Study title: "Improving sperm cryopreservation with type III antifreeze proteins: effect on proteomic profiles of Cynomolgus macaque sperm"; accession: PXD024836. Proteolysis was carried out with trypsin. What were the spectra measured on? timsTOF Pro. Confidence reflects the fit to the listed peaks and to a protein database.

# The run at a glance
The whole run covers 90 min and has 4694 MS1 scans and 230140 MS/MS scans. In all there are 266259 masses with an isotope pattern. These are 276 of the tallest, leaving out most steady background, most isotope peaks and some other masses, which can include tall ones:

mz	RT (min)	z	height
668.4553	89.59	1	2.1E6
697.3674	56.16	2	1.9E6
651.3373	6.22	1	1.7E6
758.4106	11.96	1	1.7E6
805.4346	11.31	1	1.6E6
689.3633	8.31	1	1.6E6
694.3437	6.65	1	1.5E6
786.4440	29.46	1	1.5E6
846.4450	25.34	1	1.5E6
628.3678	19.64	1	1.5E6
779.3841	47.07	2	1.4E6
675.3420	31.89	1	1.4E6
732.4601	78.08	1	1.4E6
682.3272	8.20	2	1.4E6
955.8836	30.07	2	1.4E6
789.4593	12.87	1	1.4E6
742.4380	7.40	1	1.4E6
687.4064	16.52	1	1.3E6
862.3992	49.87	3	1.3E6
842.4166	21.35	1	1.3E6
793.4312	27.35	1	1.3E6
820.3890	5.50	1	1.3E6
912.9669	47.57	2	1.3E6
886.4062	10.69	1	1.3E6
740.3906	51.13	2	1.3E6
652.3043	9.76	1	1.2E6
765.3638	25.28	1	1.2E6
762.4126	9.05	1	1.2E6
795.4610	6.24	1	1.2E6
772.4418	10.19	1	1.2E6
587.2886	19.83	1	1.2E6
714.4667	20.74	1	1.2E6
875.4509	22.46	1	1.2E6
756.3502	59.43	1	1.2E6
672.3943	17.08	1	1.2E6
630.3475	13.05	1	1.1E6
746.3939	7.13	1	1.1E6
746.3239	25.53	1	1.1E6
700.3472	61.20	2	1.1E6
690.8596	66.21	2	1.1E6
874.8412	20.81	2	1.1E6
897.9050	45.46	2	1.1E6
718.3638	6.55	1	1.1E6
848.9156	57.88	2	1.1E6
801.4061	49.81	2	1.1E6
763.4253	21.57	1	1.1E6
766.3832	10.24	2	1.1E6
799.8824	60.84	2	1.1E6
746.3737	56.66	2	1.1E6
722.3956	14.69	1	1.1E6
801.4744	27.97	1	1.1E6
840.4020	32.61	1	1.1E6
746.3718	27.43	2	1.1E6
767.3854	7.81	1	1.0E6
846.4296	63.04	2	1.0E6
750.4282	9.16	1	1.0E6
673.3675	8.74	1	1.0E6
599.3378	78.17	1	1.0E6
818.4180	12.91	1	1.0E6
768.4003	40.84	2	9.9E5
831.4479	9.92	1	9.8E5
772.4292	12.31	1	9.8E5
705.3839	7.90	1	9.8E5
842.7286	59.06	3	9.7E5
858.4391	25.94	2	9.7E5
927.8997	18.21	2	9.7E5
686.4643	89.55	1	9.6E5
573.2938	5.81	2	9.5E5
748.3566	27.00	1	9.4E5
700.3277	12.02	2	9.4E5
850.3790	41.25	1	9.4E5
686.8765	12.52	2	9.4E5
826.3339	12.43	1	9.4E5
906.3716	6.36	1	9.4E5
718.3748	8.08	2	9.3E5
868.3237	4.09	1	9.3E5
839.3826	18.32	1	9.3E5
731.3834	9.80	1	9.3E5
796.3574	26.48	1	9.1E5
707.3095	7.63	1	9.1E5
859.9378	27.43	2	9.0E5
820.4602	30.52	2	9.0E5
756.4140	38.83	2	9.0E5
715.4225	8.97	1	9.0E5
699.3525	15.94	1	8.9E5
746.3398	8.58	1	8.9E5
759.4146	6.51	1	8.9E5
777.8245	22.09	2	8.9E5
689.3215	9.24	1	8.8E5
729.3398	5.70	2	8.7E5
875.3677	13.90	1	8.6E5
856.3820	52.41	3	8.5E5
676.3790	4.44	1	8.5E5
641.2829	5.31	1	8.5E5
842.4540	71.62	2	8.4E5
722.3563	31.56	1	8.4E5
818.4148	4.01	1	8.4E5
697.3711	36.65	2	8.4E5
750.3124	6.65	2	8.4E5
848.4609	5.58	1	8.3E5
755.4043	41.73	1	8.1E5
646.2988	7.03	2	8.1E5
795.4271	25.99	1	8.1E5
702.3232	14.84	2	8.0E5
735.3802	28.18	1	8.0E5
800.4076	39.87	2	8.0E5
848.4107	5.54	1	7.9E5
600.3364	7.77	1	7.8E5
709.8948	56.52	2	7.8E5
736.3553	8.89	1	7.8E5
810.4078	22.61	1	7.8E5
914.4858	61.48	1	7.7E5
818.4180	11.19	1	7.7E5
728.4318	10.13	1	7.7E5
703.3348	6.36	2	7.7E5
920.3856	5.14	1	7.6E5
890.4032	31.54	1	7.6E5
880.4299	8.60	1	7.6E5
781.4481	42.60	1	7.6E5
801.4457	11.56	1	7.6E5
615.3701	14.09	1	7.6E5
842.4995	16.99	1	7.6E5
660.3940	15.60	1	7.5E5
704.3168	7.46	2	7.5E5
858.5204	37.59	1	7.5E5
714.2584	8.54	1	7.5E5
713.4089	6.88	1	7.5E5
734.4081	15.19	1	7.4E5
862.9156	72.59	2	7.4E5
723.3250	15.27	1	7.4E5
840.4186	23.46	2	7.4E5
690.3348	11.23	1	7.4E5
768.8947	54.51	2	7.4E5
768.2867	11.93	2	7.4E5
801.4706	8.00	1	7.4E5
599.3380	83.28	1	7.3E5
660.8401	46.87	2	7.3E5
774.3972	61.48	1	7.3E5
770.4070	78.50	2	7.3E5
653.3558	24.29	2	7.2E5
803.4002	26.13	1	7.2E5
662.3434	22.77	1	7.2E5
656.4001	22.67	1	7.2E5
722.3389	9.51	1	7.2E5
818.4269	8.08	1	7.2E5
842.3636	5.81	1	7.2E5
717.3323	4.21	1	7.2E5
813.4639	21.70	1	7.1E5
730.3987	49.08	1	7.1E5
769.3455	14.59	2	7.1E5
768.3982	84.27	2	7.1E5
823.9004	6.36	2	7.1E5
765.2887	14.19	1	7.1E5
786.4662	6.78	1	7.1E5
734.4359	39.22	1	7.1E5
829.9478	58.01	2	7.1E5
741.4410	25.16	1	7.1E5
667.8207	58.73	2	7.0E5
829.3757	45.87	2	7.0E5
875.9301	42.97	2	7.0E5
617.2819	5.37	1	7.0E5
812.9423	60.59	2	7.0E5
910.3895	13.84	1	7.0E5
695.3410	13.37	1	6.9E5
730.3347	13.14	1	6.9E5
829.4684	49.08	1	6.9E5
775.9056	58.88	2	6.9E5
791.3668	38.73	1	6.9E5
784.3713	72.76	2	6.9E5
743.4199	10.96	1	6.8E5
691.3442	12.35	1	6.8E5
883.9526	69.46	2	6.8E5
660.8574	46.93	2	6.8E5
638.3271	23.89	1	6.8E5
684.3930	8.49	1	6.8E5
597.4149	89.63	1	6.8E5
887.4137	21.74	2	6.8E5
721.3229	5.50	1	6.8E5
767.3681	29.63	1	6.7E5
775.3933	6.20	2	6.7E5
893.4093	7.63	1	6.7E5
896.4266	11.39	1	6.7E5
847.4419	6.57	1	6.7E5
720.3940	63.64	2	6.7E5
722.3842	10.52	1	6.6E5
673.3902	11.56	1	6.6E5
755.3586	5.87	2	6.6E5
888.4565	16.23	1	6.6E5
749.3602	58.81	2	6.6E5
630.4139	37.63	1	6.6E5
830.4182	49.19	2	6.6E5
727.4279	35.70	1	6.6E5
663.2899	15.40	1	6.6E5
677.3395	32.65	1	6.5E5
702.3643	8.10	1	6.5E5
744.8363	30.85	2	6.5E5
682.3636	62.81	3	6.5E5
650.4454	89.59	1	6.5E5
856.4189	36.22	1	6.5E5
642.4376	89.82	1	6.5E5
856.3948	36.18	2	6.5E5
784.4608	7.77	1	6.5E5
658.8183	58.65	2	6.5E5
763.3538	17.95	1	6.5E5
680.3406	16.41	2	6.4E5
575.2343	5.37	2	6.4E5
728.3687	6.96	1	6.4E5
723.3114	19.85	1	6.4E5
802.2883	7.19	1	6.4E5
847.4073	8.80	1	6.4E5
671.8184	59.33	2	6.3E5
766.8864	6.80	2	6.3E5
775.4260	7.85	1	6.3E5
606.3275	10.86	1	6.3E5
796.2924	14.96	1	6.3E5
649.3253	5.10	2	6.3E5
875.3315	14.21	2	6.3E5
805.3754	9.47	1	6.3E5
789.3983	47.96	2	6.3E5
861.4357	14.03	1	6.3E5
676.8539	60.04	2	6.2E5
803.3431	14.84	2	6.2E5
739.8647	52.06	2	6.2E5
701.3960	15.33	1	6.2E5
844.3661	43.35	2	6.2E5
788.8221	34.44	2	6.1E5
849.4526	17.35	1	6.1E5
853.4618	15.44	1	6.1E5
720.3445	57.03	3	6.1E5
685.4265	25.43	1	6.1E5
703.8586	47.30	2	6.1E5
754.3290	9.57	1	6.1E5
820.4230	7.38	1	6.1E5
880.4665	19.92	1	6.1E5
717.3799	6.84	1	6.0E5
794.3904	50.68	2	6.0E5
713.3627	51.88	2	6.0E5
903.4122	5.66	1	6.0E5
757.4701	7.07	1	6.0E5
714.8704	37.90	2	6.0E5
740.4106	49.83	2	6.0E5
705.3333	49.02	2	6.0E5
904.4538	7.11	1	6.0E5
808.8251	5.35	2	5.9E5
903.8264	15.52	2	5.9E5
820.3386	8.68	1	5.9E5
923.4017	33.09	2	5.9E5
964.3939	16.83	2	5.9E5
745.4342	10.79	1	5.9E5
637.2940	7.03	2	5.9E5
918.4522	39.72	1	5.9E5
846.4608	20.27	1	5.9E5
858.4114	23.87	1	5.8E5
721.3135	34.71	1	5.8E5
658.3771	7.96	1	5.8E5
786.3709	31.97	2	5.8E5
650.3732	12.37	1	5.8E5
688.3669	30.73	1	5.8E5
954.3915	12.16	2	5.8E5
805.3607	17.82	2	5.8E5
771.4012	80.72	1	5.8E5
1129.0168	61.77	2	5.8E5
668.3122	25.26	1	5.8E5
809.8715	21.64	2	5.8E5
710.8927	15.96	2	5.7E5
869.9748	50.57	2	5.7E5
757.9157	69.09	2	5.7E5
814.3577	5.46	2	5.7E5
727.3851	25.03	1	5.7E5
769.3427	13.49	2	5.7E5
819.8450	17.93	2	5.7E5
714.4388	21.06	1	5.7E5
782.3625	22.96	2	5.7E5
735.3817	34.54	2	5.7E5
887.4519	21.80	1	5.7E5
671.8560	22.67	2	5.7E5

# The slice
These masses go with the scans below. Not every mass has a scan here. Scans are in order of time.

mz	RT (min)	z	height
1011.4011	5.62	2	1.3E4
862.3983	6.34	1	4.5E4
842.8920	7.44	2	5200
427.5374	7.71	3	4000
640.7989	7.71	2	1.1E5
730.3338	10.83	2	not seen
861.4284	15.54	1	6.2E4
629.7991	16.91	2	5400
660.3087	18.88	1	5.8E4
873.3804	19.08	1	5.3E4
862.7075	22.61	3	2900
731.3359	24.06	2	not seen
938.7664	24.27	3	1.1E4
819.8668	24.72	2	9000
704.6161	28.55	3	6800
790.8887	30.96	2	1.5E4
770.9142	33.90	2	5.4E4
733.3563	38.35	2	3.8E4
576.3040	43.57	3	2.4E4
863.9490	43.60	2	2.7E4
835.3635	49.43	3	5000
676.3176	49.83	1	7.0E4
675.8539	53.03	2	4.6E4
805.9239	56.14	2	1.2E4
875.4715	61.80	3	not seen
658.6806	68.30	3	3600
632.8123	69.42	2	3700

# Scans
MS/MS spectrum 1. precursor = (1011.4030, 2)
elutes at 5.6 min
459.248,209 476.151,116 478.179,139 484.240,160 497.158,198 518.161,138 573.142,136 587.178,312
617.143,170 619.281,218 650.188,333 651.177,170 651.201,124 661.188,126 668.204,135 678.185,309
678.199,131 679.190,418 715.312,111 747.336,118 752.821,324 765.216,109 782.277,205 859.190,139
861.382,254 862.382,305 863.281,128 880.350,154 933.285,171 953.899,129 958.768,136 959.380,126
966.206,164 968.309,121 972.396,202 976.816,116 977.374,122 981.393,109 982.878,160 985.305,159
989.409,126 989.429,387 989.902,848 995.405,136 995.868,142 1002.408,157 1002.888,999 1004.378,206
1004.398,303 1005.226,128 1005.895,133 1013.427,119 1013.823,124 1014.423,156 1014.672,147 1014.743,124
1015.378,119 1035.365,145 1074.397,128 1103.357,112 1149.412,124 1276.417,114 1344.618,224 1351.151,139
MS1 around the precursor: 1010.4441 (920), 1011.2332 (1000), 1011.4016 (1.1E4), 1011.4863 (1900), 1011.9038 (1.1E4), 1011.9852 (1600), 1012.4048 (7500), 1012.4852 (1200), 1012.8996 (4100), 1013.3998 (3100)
First choice: DNQC(cam)C(cam)PSK(carb)QNQC(cam)SQPK [fairly confident]
Peak labels: 1002.888: precursor-NH3++, 989.429: y8, 752.821: y12++, 861.382: y7, 1344.618: y11, 619.281: y5, 459.248: y4, 782.277: b12++, 972.396: y8-NH3, 1002.408: precursor-H2O++, 518.161: b4, 678.199: b5, 953.899: y15++, 1015.378: b8-H2O, 747.336: y6

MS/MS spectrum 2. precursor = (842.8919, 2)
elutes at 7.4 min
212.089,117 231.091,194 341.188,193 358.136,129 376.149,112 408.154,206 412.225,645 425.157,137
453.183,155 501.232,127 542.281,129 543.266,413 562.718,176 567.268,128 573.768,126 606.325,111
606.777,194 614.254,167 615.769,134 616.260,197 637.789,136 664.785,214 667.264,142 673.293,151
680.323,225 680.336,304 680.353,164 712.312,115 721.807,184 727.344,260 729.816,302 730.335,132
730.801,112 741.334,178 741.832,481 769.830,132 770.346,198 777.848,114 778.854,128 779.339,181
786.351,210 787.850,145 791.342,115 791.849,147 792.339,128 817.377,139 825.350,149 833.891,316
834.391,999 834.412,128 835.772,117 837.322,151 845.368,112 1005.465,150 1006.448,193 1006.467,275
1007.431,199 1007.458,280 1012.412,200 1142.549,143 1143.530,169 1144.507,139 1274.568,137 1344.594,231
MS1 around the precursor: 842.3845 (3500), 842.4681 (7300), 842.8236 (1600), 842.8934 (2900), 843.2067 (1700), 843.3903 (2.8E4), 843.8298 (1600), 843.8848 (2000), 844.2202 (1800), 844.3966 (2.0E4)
First choice: LLNNSHYYHMAHGK [confident]
Peak labels: 834.391: precursor-NH3++, 412.225: y4, 543.266: y5, 833.891: precursor-H2O++, 680.336: y6, 729.816: y12++, 1344.594: b11, 786.351: y13++, 606.777: y10-H2O++, 341.188: y3, 1006.448: y8, 741.334: b12++, 1143.530: y9, 453.183: int(NNSH), 1005.465: b8, 1142.549: b9, 615.769: y10++, 769.830: b13++, 542.281: b5, 777.848: y13-NH3++

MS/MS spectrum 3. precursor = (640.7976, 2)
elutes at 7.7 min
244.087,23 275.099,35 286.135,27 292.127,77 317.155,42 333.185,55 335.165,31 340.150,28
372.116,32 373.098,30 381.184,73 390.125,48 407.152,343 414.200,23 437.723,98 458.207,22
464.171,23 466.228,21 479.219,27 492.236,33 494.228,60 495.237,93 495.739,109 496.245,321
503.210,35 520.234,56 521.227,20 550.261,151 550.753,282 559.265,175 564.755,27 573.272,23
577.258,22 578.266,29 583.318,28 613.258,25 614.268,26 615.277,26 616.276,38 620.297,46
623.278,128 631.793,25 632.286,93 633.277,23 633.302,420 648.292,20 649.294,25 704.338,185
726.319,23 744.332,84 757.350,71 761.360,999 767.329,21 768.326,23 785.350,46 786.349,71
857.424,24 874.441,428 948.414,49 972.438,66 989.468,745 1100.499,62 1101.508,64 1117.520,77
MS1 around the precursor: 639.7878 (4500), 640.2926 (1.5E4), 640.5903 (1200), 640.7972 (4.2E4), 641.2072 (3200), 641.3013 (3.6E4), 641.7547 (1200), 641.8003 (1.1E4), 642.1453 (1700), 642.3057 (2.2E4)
First choice: YQDLGAHYSAR [confident]
Peak labels: 761.360: y7, 989.468: y9, 874.441: y8, 633.302: y5, 407.152: b3, 496.245: y4, 550.753: y10-NH3++, 704.338: y6, 559.265: y10++, 550.261: y10-H2O++, 495.739: y9++ iso1, 437.723: y8++, 495.237: y9++, 632.286: precursor-NH3++, 744.332: y7-NH3, 1117.520: y10, 292.127: b2, 381.184: y7++, 757.350: a7, 972.438: y9-NH3, 1101.508: y10-NH3 iso1, 1100.499: y10-NH3, 520.234: b4, 333.185: y3, 948.414: b8, 390.125: b3-NH3, 620.297: a6, 785.350: b7, 317.155: y5++, 616.276: y5-NH3, 503.210: b4-NH3, 275.099: b2-NH3, 492.236: a4, 479.219: y4-NH3, 286.135: int(DLG), 631.793: precursor-H2O++, 857.424: y8-NH3, 768.326: b7-NH3, 577.258: b5, 767.329: b7-H2O, 648.292: b6

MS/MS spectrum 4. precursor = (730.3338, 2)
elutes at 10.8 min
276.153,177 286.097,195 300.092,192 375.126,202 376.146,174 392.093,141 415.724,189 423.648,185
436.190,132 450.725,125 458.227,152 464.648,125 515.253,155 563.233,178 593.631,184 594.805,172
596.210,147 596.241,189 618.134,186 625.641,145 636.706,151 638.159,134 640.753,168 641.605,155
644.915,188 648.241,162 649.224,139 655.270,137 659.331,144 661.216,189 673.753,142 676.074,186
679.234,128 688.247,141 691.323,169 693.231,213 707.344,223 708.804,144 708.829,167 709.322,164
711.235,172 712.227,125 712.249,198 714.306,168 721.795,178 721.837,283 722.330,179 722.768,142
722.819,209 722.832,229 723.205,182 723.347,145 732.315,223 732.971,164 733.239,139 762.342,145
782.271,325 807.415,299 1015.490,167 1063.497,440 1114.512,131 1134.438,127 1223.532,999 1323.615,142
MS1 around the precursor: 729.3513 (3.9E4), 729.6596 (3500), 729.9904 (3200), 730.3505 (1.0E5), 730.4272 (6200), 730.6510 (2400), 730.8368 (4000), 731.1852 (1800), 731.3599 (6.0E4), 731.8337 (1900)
First choice: HVC(cam)EQFQENIR [tentative]
Peak labels: 1223.532: y9, 1063.497: y8, 721.837: precursor-NH3++

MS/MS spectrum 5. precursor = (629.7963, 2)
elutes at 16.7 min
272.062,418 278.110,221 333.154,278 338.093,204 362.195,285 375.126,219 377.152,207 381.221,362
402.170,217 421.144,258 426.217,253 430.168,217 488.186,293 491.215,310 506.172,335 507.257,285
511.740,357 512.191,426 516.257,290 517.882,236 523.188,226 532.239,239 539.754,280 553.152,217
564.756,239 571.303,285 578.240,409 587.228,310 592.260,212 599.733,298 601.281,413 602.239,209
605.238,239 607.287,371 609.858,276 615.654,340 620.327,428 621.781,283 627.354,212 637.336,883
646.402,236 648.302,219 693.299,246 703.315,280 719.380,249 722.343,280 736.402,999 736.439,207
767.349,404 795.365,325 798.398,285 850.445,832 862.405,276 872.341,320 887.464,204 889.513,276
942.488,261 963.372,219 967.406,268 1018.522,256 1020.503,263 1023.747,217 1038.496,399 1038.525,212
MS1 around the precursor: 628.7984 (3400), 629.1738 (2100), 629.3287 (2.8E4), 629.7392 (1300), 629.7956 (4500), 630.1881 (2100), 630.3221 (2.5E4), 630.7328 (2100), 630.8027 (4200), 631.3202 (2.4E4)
First choice: GYGMNVQQHPK [confident]
Peak labels: 736.402: y6, 637.336: y5, 850.445: y7, 601.281: y10++, 1038.496: y9, 381.221: y3, 719.380: y6-NH3, 605.238: b6-NH3, 523.188: b5, 278.110: b3

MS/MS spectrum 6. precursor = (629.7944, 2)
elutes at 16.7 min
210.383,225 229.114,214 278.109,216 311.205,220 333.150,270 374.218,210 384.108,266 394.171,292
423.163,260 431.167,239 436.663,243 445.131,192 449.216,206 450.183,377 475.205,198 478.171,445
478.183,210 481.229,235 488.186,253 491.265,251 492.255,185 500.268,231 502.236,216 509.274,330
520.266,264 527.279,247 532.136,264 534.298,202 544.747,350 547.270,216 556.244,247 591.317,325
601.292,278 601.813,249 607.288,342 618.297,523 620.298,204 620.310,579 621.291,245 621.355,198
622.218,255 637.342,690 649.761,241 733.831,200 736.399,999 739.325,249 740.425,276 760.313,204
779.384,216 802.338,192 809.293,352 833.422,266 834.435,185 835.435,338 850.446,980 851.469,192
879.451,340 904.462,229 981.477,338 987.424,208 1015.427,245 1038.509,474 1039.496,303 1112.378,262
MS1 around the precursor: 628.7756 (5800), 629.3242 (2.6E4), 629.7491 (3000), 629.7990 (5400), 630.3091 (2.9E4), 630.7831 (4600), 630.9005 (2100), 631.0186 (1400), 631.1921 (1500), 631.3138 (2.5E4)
Same precursor as scan 5 and at about the same time. Shared peaks include that scan's b3, y5, y6, y7, y9 and y10++.
First choice: GYGMNVQQHPK [confident]
Peak labels: 736.399: y6, 850.446: y7, 637.342: y5, 620.310: y5-NH3, 1038.509: y9, 981.477: y8, 509.274: y4, 601.292: y10++, 833.422: y7-NH3, 491.265: y4-H2O, 621.291: precursor-NH3++, 1015.427: b9, 278.109: b3, 492.255: y4-NH3

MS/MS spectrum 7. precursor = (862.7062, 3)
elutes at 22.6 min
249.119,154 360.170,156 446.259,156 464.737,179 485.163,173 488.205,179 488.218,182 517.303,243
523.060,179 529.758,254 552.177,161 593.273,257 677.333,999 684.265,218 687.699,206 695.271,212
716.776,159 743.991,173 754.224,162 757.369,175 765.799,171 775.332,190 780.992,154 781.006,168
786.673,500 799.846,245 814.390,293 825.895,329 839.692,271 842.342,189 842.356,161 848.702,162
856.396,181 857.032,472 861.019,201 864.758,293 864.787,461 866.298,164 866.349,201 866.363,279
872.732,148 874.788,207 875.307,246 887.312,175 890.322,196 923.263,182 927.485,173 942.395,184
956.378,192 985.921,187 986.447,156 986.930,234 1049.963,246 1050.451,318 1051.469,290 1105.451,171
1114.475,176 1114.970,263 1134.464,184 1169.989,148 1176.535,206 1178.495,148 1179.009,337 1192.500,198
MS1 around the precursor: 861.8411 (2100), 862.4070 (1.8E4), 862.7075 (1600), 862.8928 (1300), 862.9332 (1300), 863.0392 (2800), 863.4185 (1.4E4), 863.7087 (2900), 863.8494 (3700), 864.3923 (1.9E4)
First choice: MVQEQC(cam)C(cam)HSQLEELHC(cam)ATGIR [confident]
Peak labels: 677.333: y6, 857.032: precursor-NH3+++, 825.895: y14++, 814.390: y7, 1114.970: y18++ iso1, 593.273: y10++, 1049.963: y17++, 517.303: y5, 985.921: y16++, 488.218: b4, 1114.475: y18++, 757.369: y13++, 927.485: y8, 765.799: b12++, 1105.451: y18-H2O++, 446.259: y4, 1169.989: y19-NH3++, 1178.495: y19++

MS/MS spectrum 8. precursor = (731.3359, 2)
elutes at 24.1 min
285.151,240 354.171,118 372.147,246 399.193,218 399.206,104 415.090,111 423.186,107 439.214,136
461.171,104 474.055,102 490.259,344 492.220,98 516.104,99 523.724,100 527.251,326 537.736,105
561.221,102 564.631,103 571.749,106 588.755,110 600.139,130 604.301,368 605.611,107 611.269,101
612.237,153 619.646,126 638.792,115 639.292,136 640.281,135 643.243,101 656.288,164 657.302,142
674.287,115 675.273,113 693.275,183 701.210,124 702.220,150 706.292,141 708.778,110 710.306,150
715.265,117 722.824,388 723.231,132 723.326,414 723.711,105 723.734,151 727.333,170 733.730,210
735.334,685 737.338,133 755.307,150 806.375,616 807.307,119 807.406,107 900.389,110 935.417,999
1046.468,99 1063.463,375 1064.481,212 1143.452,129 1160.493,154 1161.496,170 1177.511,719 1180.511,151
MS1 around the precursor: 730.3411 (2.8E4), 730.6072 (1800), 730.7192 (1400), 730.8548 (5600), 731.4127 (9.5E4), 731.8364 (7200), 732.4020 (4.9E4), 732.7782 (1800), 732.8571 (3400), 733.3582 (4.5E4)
First choice: NAVNQEAMNNTQK [confident]
Peak labels: 935.417: y8, 1177.511: y10, 735.334: y6, 806.375: y7, 723.326: precursor-NH3++ iso1, 722.824: precursor-NH3++, 1063.463: y9, 604.301: y5, 490.259: y4, 527.251: b5, 372.147: int(NQE), 285.151: b3, 399.193: b4, 727.333: b7, 1161.496: y10-NH3 iso1, 656.288: b6, 1160.493: y10-NH3, 710.306: b7-NH3, 639.292: y11++ iso1, 638.792: y11++, 523.724: y9-NH3++, 1046.468: y9-NH3

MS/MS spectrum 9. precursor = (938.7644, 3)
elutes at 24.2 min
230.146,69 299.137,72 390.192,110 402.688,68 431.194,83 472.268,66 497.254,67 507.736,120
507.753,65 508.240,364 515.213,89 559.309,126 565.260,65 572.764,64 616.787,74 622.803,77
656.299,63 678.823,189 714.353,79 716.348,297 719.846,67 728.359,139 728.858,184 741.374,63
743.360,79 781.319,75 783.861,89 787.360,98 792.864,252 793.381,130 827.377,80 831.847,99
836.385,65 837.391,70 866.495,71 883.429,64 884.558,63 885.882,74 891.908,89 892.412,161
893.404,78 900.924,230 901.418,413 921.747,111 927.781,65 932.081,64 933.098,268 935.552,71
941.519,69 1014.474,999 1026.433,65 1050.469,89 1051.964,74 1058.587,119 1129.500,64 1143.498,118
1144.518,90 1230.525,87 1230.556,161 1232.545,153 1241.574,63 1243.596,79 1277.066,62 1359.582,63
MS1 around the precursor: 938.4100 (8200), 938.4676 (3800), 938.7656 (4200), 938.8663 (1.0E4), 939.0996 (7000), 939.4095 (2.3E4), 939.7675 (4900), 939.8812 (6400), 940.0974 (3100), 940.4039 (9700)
First choice: SLETKPEC(cam)SPLNVESEPNSPQTQDK [fairly confident]
Peak labels: 1014.474: y9, 901.418: b16++ iso1, 716.348: y6, 933.098: precursor-NH3+++, 792.864: b14++, 900.924: b16++, 678.823: b12++, 728.858: b13++ iso1, 1230.556: y11, 892.412: b16-NH3++, 728.359: b13++, 559.309: b5, 507.736: b9-H2O++, 390.192: y3, 783.861: b14-H2O++, 891.908: b16-H2O++, 827.377: b15-H2O++, 719.846: b13-NH3++, 507.753: y9++, 565.260: b10++, 836.385: b15++, 1129.500: b10, 883.429: y16-NH3++, 1359.582: y12, 1277.066: b23++

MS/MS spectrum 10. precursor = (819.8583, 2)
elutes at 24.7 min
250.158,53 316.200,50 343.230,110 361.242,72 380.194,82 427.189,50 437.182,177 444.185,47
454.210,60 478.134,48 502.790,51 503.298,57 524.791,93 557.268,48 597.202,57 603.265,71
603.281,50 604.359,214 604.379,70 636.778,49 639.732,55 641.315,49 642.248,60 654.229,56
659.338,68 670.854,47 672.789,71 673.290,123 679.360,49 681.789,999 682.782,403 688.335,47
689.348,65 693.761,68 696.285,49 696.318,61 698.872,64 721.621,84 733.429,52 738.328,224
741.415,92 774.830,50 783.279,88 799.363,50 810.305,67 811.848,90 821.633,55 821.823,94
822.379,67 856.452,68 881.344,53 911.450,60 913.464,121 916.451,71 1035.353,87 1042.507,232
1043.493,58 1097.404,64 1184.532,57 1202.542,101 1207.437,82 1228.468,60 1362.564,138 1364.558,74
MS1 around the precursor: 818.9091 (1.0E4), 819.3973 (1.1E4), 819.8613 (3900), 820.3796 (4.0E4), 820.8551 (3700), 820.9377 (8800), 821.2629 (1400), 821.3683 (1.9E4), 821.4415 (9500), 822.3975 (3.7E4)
First choice: YIC(cam)C(cam)GEDHTAALTK [confident]
Peak labels: 681.789: y12++, 1042.507: y10, 738.328: y13++, 604.359: y6, 437.182: b3, 1362.564: y12, 343.230: y3-H2O, 1202.542: y11, 741.415: y7, 783.279: b6, 1035.353: b8, 1207.437: b10, 361.242: y3, 672.789: y12-H2O++, 856.452: y8, 1184.532: y11-H2O, 597.202: b4, 654.229: b5, 639.732: b11++, 696.285: b12++

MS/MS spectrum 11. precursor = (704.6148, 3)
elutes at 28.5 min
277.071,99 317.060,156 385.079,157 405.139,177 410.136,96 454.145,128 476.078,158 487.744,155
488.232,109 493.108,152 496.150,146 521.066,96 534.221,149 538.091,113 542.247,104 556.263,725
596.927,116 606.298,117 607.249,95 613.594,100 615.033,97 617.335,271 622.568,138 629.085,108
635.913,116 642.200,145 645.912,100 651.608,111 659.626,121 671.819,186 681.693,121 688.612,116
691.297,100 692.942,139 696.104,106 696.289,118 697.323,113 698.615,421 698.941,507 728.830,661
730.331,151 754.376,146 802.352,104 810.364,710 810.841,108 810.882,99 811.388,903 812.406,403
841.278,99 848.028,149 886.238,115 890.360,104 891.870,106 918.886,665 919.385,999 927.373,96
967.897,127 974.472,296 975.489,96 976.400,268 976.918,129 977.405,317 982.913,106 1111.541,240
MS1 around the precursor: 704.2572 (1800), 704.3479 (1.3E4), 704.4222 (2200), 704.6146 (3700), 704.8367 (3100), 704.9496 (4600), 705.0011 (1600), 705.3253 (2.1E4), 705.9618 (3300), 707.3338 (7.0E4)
First choice: C(cam)DGC(cam)YDMVHYGHSNQLR [fairly confident]
Peak labels: 919.385: y15++ iso1, 556.263: y9++, 810.364: y13++, 918.886: y15++, 728.830: y12++, 698.941: precursor-NH3+++, 698.615: precursor-H2O+++, 974.472: y8, 617.335: y5, 976.400: y16++, 1111.541: y9, 487.744: y8++, 493.108: b4, 754.376: y6, 642.200: b10-H2O++, 967.897: y16-NH3++, 890.360: y14++, 410.136: int(YDM)

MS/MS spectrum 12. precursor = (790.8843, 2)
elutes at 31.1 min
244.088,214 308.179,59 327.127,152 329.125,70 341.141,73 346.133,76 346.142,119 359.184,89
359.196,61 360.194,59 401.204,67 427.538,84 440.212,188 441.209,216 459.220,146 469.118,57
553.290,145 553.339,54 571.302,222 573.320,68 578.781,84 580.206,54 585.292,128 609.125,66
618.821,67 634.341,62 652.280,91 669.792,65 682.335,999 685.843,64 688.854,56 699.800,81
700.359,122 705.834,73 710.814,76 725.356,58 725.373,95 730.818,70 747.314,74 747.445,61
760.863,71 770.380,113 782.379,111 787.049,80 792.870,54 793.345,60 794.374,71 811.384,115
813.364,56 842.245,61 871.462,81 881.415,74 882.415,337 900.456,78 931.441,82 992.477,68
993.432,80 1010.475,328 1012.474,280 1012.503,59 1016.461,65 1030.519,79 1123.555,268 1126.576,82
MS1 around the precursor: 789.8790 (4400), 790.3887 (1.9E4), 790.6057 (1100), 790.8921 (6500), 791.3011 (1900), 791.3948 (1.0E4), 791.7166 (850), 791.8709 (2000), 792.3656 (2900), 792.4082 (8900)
First choice: DQTLLQAEPPEPDK [confident]
Peak labels: 682.335: y6, 882.415: y8, 1010.475: y9, 1123.555: y10, 571.302: b5, 244.088: b2, 440.212: b4-H2O, 327.127: b3-H2O, 553.290: b5-H2O, 585.292: y5, 811.384: y7, 782.379: precursor-NH3++, 993.432: y9-NH3, 881.415: b8-H2O, 992.477: y9-H2O, 618.821: y11++, 359.196: y3

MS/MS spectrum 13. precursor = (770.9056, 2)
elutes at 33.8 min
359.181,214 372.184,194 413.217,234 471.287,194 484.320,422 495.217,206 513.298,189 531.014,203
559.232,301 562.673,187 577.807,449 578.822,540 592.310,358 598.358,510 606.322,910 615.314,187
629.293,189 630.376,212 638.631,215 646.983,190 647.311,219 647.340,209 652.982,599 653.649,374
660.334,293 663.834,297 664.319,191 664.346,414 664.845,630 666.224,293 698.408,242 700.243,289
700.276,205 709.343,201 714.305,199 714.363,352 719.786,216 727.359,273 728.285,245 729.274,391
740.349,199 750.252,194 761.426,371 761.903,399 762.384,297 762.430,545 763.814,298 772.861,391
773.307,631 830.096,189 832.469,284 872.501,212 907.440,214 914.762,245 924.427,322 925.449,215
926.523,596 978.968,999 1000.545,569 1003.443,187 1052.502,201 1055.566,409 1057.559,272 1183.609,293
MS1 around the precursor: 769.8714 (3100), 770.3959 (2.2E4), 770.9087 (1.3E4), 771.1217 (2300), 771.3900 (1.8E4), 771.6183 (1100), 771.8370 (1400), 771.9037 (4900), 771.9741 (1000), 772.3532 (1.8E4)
First choice: ITDGPGPAAYNPVLR [confident]
Peak labels: 606.322: y12++, 1000.545: y9, 598.358: y5, 577.807: y11++, 484.320: y4, 761.903: precursor-H2O++, 761.426: y6, 714.363: y14++, 663.834: y13++, 762.384: precursor-NH3++, 832.469: y7, 1057.559: y10, 925.449: b10-H2O, 709.343: b8
Probably mixed in: AVSVQEDLVQVQPK, charge 2, m/z 770.41; its peaks: 471.287: y4, 698.408: y6, 926.523: y8, 1055.566: y9, 1183.609: y10

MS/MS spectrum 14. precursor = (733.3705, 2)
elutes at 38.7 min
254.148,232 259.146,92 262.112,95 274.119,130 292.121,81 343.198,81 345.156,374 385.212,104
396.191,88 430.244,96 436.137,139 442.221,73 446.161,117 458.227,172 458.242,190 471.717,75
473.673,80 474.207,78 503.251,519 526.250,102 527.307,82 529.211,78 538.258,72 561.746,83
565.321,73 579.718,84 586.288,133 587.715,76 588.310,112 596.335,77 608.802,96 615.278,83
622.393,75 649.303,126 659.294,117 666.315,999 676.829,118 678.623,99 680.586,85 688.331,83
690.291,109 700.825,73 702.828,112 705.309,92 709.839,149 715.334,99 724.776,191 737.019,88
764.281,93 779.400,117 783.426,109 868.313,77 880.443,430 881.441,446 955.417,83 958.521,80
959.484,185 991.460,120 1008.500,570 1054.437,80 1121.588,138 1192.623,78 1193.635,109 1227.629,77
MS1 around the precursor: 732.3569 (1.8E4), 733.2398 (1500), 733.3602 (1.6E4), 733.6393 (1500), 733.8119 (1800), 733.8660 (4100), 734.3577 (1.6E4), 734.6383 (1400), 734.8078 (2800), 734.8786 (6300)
First choice: LC(cam)ALQTIYGAEAR [confident]
Peak labels: 666.315: y6, 1008.500: y9, 503.251: y5, 881.441: y8 iso1, 880.443: y8, 345.156: b3, 458.242: b4, 1121.588: y10, 274.119: b2, 676.829: y12++, 779.400: y7, 1193.635: y11 iso1, 430.244: a4, 1192.623: y11

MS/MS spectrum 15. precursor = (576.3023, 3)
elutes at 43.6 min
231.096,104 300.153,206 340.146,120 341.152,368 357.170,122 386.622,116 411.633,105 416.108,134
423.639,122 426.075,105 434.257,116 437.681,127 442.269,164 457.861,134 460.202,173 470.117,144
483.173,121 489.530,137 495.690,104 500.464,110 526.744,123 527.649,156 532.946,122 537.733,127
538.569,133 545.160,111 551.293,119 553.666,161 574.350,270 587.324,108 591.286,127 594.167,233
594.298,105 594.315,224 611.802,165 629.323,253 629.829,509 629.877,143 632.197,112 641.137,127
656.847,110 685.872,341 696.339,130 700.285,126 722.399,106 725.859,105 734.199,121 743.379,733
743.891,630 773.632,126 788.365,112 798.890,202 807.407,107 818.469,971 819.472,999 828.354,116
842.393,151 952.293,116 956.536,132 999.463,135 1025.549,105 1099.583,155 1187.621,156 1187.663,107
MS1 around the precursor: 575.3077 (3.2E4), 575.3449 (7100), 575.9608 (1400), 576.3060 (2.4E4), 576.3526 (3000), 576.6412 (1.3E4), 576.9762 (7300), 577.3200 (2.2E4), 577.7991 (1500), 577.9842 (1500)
First choice: LQDIASGSHPFSQVLK [fairly confident]
Peak labels: 819.472: y7 iso1, 818.469: y7, 743.379: y14++, 685.872: y13++, 574.350: y5, 629.323: y12++, 300.153: int(DIA), 798.890: y15-NH3++, 611.802: b12-H2O++, 1099.583: y10, 357.170: b3, 340.146: b3-NH3, 807.407: y15++, 725.859: b14-NH3++, 1025.549: y9-NH3

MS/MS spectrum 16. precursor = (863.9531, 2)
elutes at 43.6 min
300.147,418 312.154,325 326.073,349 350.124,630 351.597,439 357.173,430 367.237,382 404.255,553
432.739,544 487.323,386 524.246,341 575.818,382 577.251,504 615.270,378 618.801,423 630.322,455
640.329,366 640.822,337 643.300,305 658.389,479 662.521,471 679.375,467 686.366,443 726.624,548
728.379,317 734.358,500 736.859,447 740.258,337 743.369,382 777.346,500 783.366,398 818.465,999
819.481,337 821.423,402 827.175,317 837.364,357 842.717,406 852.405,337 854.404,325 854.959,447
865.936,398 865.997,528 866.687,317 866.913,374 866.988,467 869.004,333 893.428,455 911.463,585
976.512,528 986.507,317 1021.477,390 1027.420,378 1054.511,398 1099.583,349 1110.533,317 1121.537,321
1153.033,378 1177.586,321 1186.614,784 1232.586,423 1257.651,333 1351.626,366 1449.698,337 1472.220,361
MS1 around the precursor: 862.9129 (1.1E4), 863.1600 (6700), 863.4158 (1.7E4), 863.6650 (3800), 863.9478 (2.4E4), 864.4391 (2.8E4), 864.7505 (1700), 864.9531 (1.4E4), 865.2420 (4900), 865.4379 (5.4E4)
Same neutral mass as scan 15, at another charge and at about the same time. The peaks in common include scan 15's b3, y7 and y10.
First choice: LQDIASGSHPFSQVLK [leaning]
Peak labels: 818.465: y7, 1186.614: y11, 734.358: b14++, 854.959: precursor-H2O++, 357.173: b3, 487.323: y4, 1351.626: b13-NH3, 1099.583: y10, 1449.698: b14-H2O, 1257.651: y12

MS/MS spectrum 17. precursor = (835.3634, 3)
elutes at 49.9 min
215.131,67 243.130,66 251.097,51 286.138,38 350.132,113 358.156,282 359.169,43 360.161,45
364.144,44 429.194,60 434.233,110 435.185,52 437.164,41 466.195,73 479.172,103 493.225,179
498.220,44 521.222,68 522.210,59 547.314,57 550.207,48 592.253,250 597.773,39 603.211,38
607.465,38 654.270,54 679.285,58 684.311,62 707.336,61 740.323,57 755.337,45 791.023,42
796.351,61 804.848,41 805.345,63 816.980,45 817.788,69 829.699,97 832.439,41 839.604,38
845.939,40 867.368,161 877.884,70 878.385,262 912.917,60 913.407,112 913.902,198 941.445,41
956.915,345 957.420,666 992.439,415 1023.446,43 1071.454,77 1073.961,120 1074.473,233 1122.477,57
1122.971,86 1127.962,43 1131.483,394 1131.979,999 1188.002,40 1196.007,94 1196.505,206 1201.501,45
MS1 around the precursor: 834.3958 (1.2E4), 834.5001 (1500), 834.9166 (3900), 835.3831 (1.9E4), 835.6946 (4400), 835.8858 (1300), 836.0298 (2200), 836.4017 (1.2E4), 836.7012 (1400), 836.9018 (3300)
First choice: LEDYASAFQGHDVGFC(cam)C(cam)LGTTR [confident]
Peak labels: 1131.979: y20++ iso1, 957.420: y17++ iso1, 992.439: y18++, 1131.483: y20++, 956.915: y17++, 358.156: b3, 592.253: b5, 1196.505: y21++ iso1, 913.902: y16++ iso1, 493.225: a4, 867.368: y7, 1073.961: y19++, 350.132: int(DYA), 913.407: y16++, 434.233: y4, 479.172: int(EDYA), 829.699: precursor-NH3+++, 1196.007: y21++, 1122.971: y20-NH3++, 1071.454: y9, 877.884: y15++, 521.222: b4, 243.130: b2, 707.336: y6, 679.285: b6, 547.314: y5, 740.323: y13++, 1122.477: y20-H2O++, 1201.501: b11-H2O, 437.164: int(DYAS)

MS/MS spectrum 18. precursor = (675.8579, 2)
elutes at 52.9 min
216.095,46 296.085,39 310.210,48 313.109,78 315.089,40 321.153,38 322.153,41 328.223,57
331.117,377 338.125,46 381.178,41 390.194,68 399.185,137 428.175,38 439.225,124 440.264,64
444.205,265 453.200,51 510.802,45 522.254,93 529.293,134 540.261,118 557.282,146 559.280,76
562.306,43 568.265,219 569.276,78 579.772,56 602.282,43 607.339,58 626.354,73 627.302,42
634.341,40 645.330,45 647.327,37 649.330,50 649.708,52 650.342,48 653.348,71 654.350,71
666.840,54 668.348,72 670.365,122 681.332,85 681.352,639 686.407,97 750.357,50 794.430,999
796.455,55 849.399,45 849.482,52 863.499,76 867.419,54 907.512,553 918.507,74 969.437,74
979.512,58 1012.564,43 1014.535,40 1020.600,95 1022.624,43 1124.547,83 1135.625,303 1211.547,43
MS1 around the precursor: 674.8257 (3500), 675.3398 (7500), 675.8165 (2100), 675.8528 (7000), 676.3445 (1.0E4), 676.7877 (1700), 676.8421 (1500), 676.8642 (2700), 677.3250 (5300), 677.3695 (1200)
First choice: TNDLLLLETYR [confident]
Peak labels: 794.430: y6, 681.352: y5, 907.512: y7, 331.117: b3, 1135.625: y9, 444.205: b4, 568.265: y4, 557.282: b5, 529.293: a5, 439.225: y3, 670.365: b6, 540.261: b5-NH3, 1020.600: y8, 313.109: b3-H2O, 653.348: b6-NH3, 216.095: b2, 510.802: y8++, 321.153: y2-NH3

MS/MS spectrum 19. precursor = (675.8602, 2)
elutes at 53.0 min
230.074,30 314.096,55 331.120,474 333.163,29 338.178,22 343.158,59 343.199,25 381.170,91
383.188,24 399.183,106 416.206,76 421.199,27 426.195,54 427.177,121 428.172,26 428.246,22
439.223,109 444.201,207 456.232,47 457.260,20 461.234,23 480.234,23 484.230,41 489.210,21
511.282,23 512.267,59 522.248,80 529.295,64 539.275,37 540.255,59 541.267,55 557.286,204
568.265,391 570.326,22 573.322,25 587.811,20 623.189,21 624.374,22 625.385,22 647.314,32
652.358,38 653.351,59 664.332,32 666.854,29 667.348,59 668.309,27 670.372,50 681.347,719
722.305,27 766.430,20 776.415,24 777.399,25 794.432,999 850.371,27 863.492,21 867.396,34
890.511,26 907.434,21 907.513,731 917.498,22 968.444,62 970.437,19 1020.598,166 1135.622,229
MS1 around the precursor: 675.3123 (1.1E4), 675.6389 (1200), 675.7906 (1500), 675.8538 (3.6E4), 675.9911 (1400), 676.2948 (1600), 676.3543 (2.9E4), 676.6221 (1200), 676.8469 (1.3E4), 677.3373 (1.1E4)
The same precursor as scan 18 and at about the same time. Recurring here: scan 18's b6, y3, y4, y5, y6, y7, y8 and y9.
First choice: TNDLLLLETYR [confident]
Peak labels: 794.432: y6, 907.513: y7, 681.347: y5, 331.120: b3, 568.265: y4, 1135.622: y9, 444.201: b4, 557.286: b5, 1020.598: y8, 427.177: b4-NH3, 439.223: y3, 416.206: a4, 529.295: a5, 343.158: int(NDL), 540.255: b5-NH3, 667.348: precursor-NH3++, 314.096: b3-NH3, 426.195: b4-H2O, 670.372: b6, 652.358: b6-H2O, 539.275: b5-H2O, 230.074: int(ND), 666.854: precursor-H2O++, 777.399: y6-NH3, 776.415: y6-H2O, 338.178: y2, 457.260: int(LLET), 766.430: b7-NH3

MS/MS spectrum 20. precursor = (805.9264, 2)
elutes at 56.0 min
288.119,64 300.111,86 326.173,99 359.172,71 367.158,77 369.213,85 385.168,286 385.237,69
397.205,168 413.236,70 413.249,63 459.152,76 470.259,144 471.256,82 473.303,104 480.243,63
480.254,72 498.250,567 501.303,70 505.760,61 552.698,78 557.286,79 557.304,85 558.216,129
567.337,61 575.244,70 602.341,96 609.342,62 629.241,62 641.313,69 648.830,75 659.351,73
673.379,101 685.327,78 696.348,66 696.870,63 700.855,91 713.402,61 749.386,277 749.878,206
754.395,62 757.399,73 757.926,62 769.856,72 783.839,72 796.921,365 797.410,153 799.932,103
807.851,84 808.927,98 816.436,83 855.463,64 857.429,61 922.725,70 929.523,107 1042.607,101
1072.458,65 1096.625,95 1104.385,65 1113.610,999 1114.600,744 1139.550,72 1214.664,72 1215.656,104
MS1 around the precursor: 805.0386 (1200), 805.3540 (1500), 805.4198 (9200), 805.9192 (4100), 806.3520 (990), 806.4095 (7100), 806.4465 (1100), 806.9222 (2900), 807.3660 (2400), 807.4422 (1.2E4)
First choice: LPDATPTELAELVNK [confident]
Peak labels: 1113.610: y10, 498.250: b5, 796.921: precursor-H2O++, 385.168: int(PDAT), 749.386: y14++, 397.205: b4, 797.410: precursor-NH3++, 470.259: a5, 473.303: y4, 673.379: y6, 326.173: b3, 602.341: y5, 700.855: y13++, 557.304: y10++, 1214.664: y11, 413.236: int(AELV), 696.348: b7, 480.243: b5-H2O

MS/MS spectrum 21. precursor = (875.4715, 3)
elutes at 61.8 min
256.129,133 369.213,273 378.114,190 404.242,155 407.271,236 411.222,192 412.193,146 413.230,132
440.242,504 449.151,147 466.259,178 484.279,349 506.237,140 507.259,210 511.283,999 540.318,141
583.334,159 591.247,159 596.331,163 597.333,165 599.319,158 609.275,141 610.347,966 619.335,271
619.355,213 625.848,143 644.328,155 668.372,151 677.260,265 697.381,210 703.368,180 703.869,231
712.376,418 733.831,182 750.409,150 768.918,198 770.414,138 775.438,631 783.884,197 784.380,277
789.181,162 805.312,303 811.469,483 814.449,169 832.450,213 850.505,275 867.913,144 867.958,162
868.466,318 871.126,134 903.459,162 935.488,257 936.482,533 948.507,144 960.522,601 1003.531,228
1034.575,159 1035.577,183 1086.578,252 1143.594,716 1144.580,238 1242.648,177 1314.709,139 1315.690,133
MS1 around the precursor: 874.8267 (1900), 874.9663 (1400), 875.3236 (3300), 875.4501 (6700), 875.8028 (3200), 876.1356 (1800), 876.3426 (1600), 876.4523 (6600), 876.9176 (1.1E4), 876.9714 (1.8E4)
First choice: VAELATRPQNIETLQNAGVMSLLR [leaning]
Peak labels: 775.438: y7, 960.522: y9, 712.376: b13++, 484.279: b5, 703.869: b13-NH3++, 1003.531: b19++, 619.355: y5, 768.918: b14++, 703.368: b13-H2O++, 466.259: b5-H2O, 597.333: b11++

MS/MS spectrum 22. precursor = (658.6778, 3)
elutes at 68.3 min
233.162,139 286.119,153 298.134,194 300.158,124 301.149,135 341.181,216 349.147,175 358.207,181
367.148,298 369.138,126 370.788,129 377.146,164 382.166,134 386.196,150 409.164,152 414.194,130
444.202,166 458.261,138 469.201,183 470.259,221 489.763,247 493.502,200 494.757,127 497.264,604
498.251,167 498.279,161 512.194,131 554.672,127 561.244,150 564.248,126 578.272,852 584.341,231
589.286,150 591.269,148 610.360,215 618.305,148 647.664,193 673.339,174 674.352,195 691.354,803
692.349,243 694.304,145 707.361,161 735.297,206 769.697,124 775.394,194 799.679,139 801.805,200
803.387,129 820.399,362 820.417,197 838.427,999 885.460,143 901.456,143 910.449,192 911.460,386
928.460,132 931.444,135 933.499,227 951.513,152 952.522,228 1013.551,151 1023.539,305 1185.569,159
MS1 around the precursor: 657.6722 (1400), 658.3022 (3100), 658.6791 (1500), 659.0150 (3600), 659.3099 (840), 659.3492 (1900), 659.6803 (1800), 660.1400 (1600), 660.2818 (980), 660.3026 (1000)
First choice: QATTIIAD(-h2o)NIIFLSDQTK [doubtful]
Peak labels: 838.427: y7, 578.272: y5, 691.354: y6, 497.264: b5-H2O, 1023.539: b10, 933.499: y8-H2O, 610.360: b6-H2O, 820.417: y7-H2O, 910.449: b9, 358.207: y3-H2O, 673.339: y6-H2O, 498.251: b5-NH3, 444.202: int(LSDQ), 951.513: y8, 561.244: y5-NH3, 301.149: b3

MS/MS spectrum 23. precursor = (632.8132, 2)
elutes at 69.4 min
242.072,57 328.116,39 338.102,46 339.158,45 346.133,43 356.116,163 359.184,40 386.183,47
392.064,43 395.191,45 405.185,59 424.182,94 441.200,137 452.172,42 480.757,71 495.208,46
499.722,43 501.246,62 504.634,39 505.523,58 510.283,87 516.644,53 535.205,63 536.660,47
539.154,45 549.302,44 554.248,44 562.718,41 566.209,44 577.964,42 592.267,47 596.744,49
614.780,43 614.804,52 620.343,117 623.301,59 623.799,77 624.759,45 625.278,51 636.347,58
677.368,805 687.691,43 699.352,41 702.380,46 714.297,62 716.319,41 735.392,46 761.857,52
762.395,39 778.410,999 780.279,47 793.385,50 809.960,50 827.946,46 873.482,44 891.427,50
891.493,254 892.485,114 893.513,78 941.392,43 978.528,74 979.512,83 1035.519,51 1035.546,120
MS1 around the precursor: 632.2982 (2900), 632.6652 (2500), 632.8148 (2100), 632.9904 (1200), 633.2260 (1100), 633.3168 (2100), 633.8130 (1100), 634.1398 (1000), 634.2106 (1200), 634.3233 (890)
First choice: GGDGSLTGANLFR [tentative]; alternatively GGDGSLTGANIFR [tentative]
Peak labels, assuming the first: 778.410: y7, 677.368: y6, 891.493: y8, 356.116: b5-H2O, 1035.546: y10, 620.343: y5, 623.799: precursor-H2O++, 978.528: y9, 480.757: y9-H2O++, 549.302: y4, 873.482: y8-H2O, 716.319: b9

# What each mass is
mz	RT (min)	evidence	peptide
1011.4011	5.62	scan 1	DNQC(cam)C(cam)PSK(carb)QNQC(cam)SQPK
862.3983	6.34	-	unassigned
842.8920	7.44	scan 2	LLNNSHYYHMAHGK
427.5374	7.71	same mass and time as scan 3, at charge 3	YQDLGAHYSAR
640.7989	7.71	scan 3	YQDLGAHYSAR
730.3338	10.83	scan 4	HVC(cam)EQFQENIR (uncertain)
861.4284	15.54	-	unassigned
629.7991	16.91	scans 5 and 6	GYGMNVQQHPK
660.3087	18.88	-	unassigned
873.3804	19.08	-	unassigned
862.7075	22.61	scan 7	MVQEQC(cam)C(cam)HSQLEELHC(cam)ATGIR
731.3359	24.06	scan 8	NAVNQEAMNNTQK
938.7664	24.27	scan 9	SLETKPEC(cam)SPLNVESEPNSPQTQDK
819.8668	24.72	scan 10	YIC(cam)C(cam)GEDHTAALTK
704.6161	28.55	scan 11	C(cam)DGC(cam)YDMVHYGHSNQLR
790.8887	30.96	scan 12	DQTLLQAEPPEPDK
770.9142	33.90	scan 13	ITDGPGPAAYNPVLR
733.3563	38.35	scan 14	LC(cam)ALQTIYGAEAR
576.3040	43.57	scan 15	LQDIASGSHPFSQVLK
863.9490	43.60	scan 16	LQDIASGSHPFSQVLK (uncertain)
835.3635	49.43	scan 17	LEDYASAFQGHDVGFC(cam)C(cam)LGTTR
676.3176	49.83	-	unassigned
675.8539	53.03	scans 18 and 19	TNDLLLLETYR
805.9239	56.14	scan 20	LPDATPTELAELVNK
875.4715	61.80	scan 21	VAELATRPQNIETLQNAGVMSLLR (uncertain)
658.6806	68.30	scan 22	QATTIIAD(-h2o)NIIFLSDQTK (only a guess)
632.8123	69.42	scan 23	GGDGSLTGANLFR (I or L uncertain)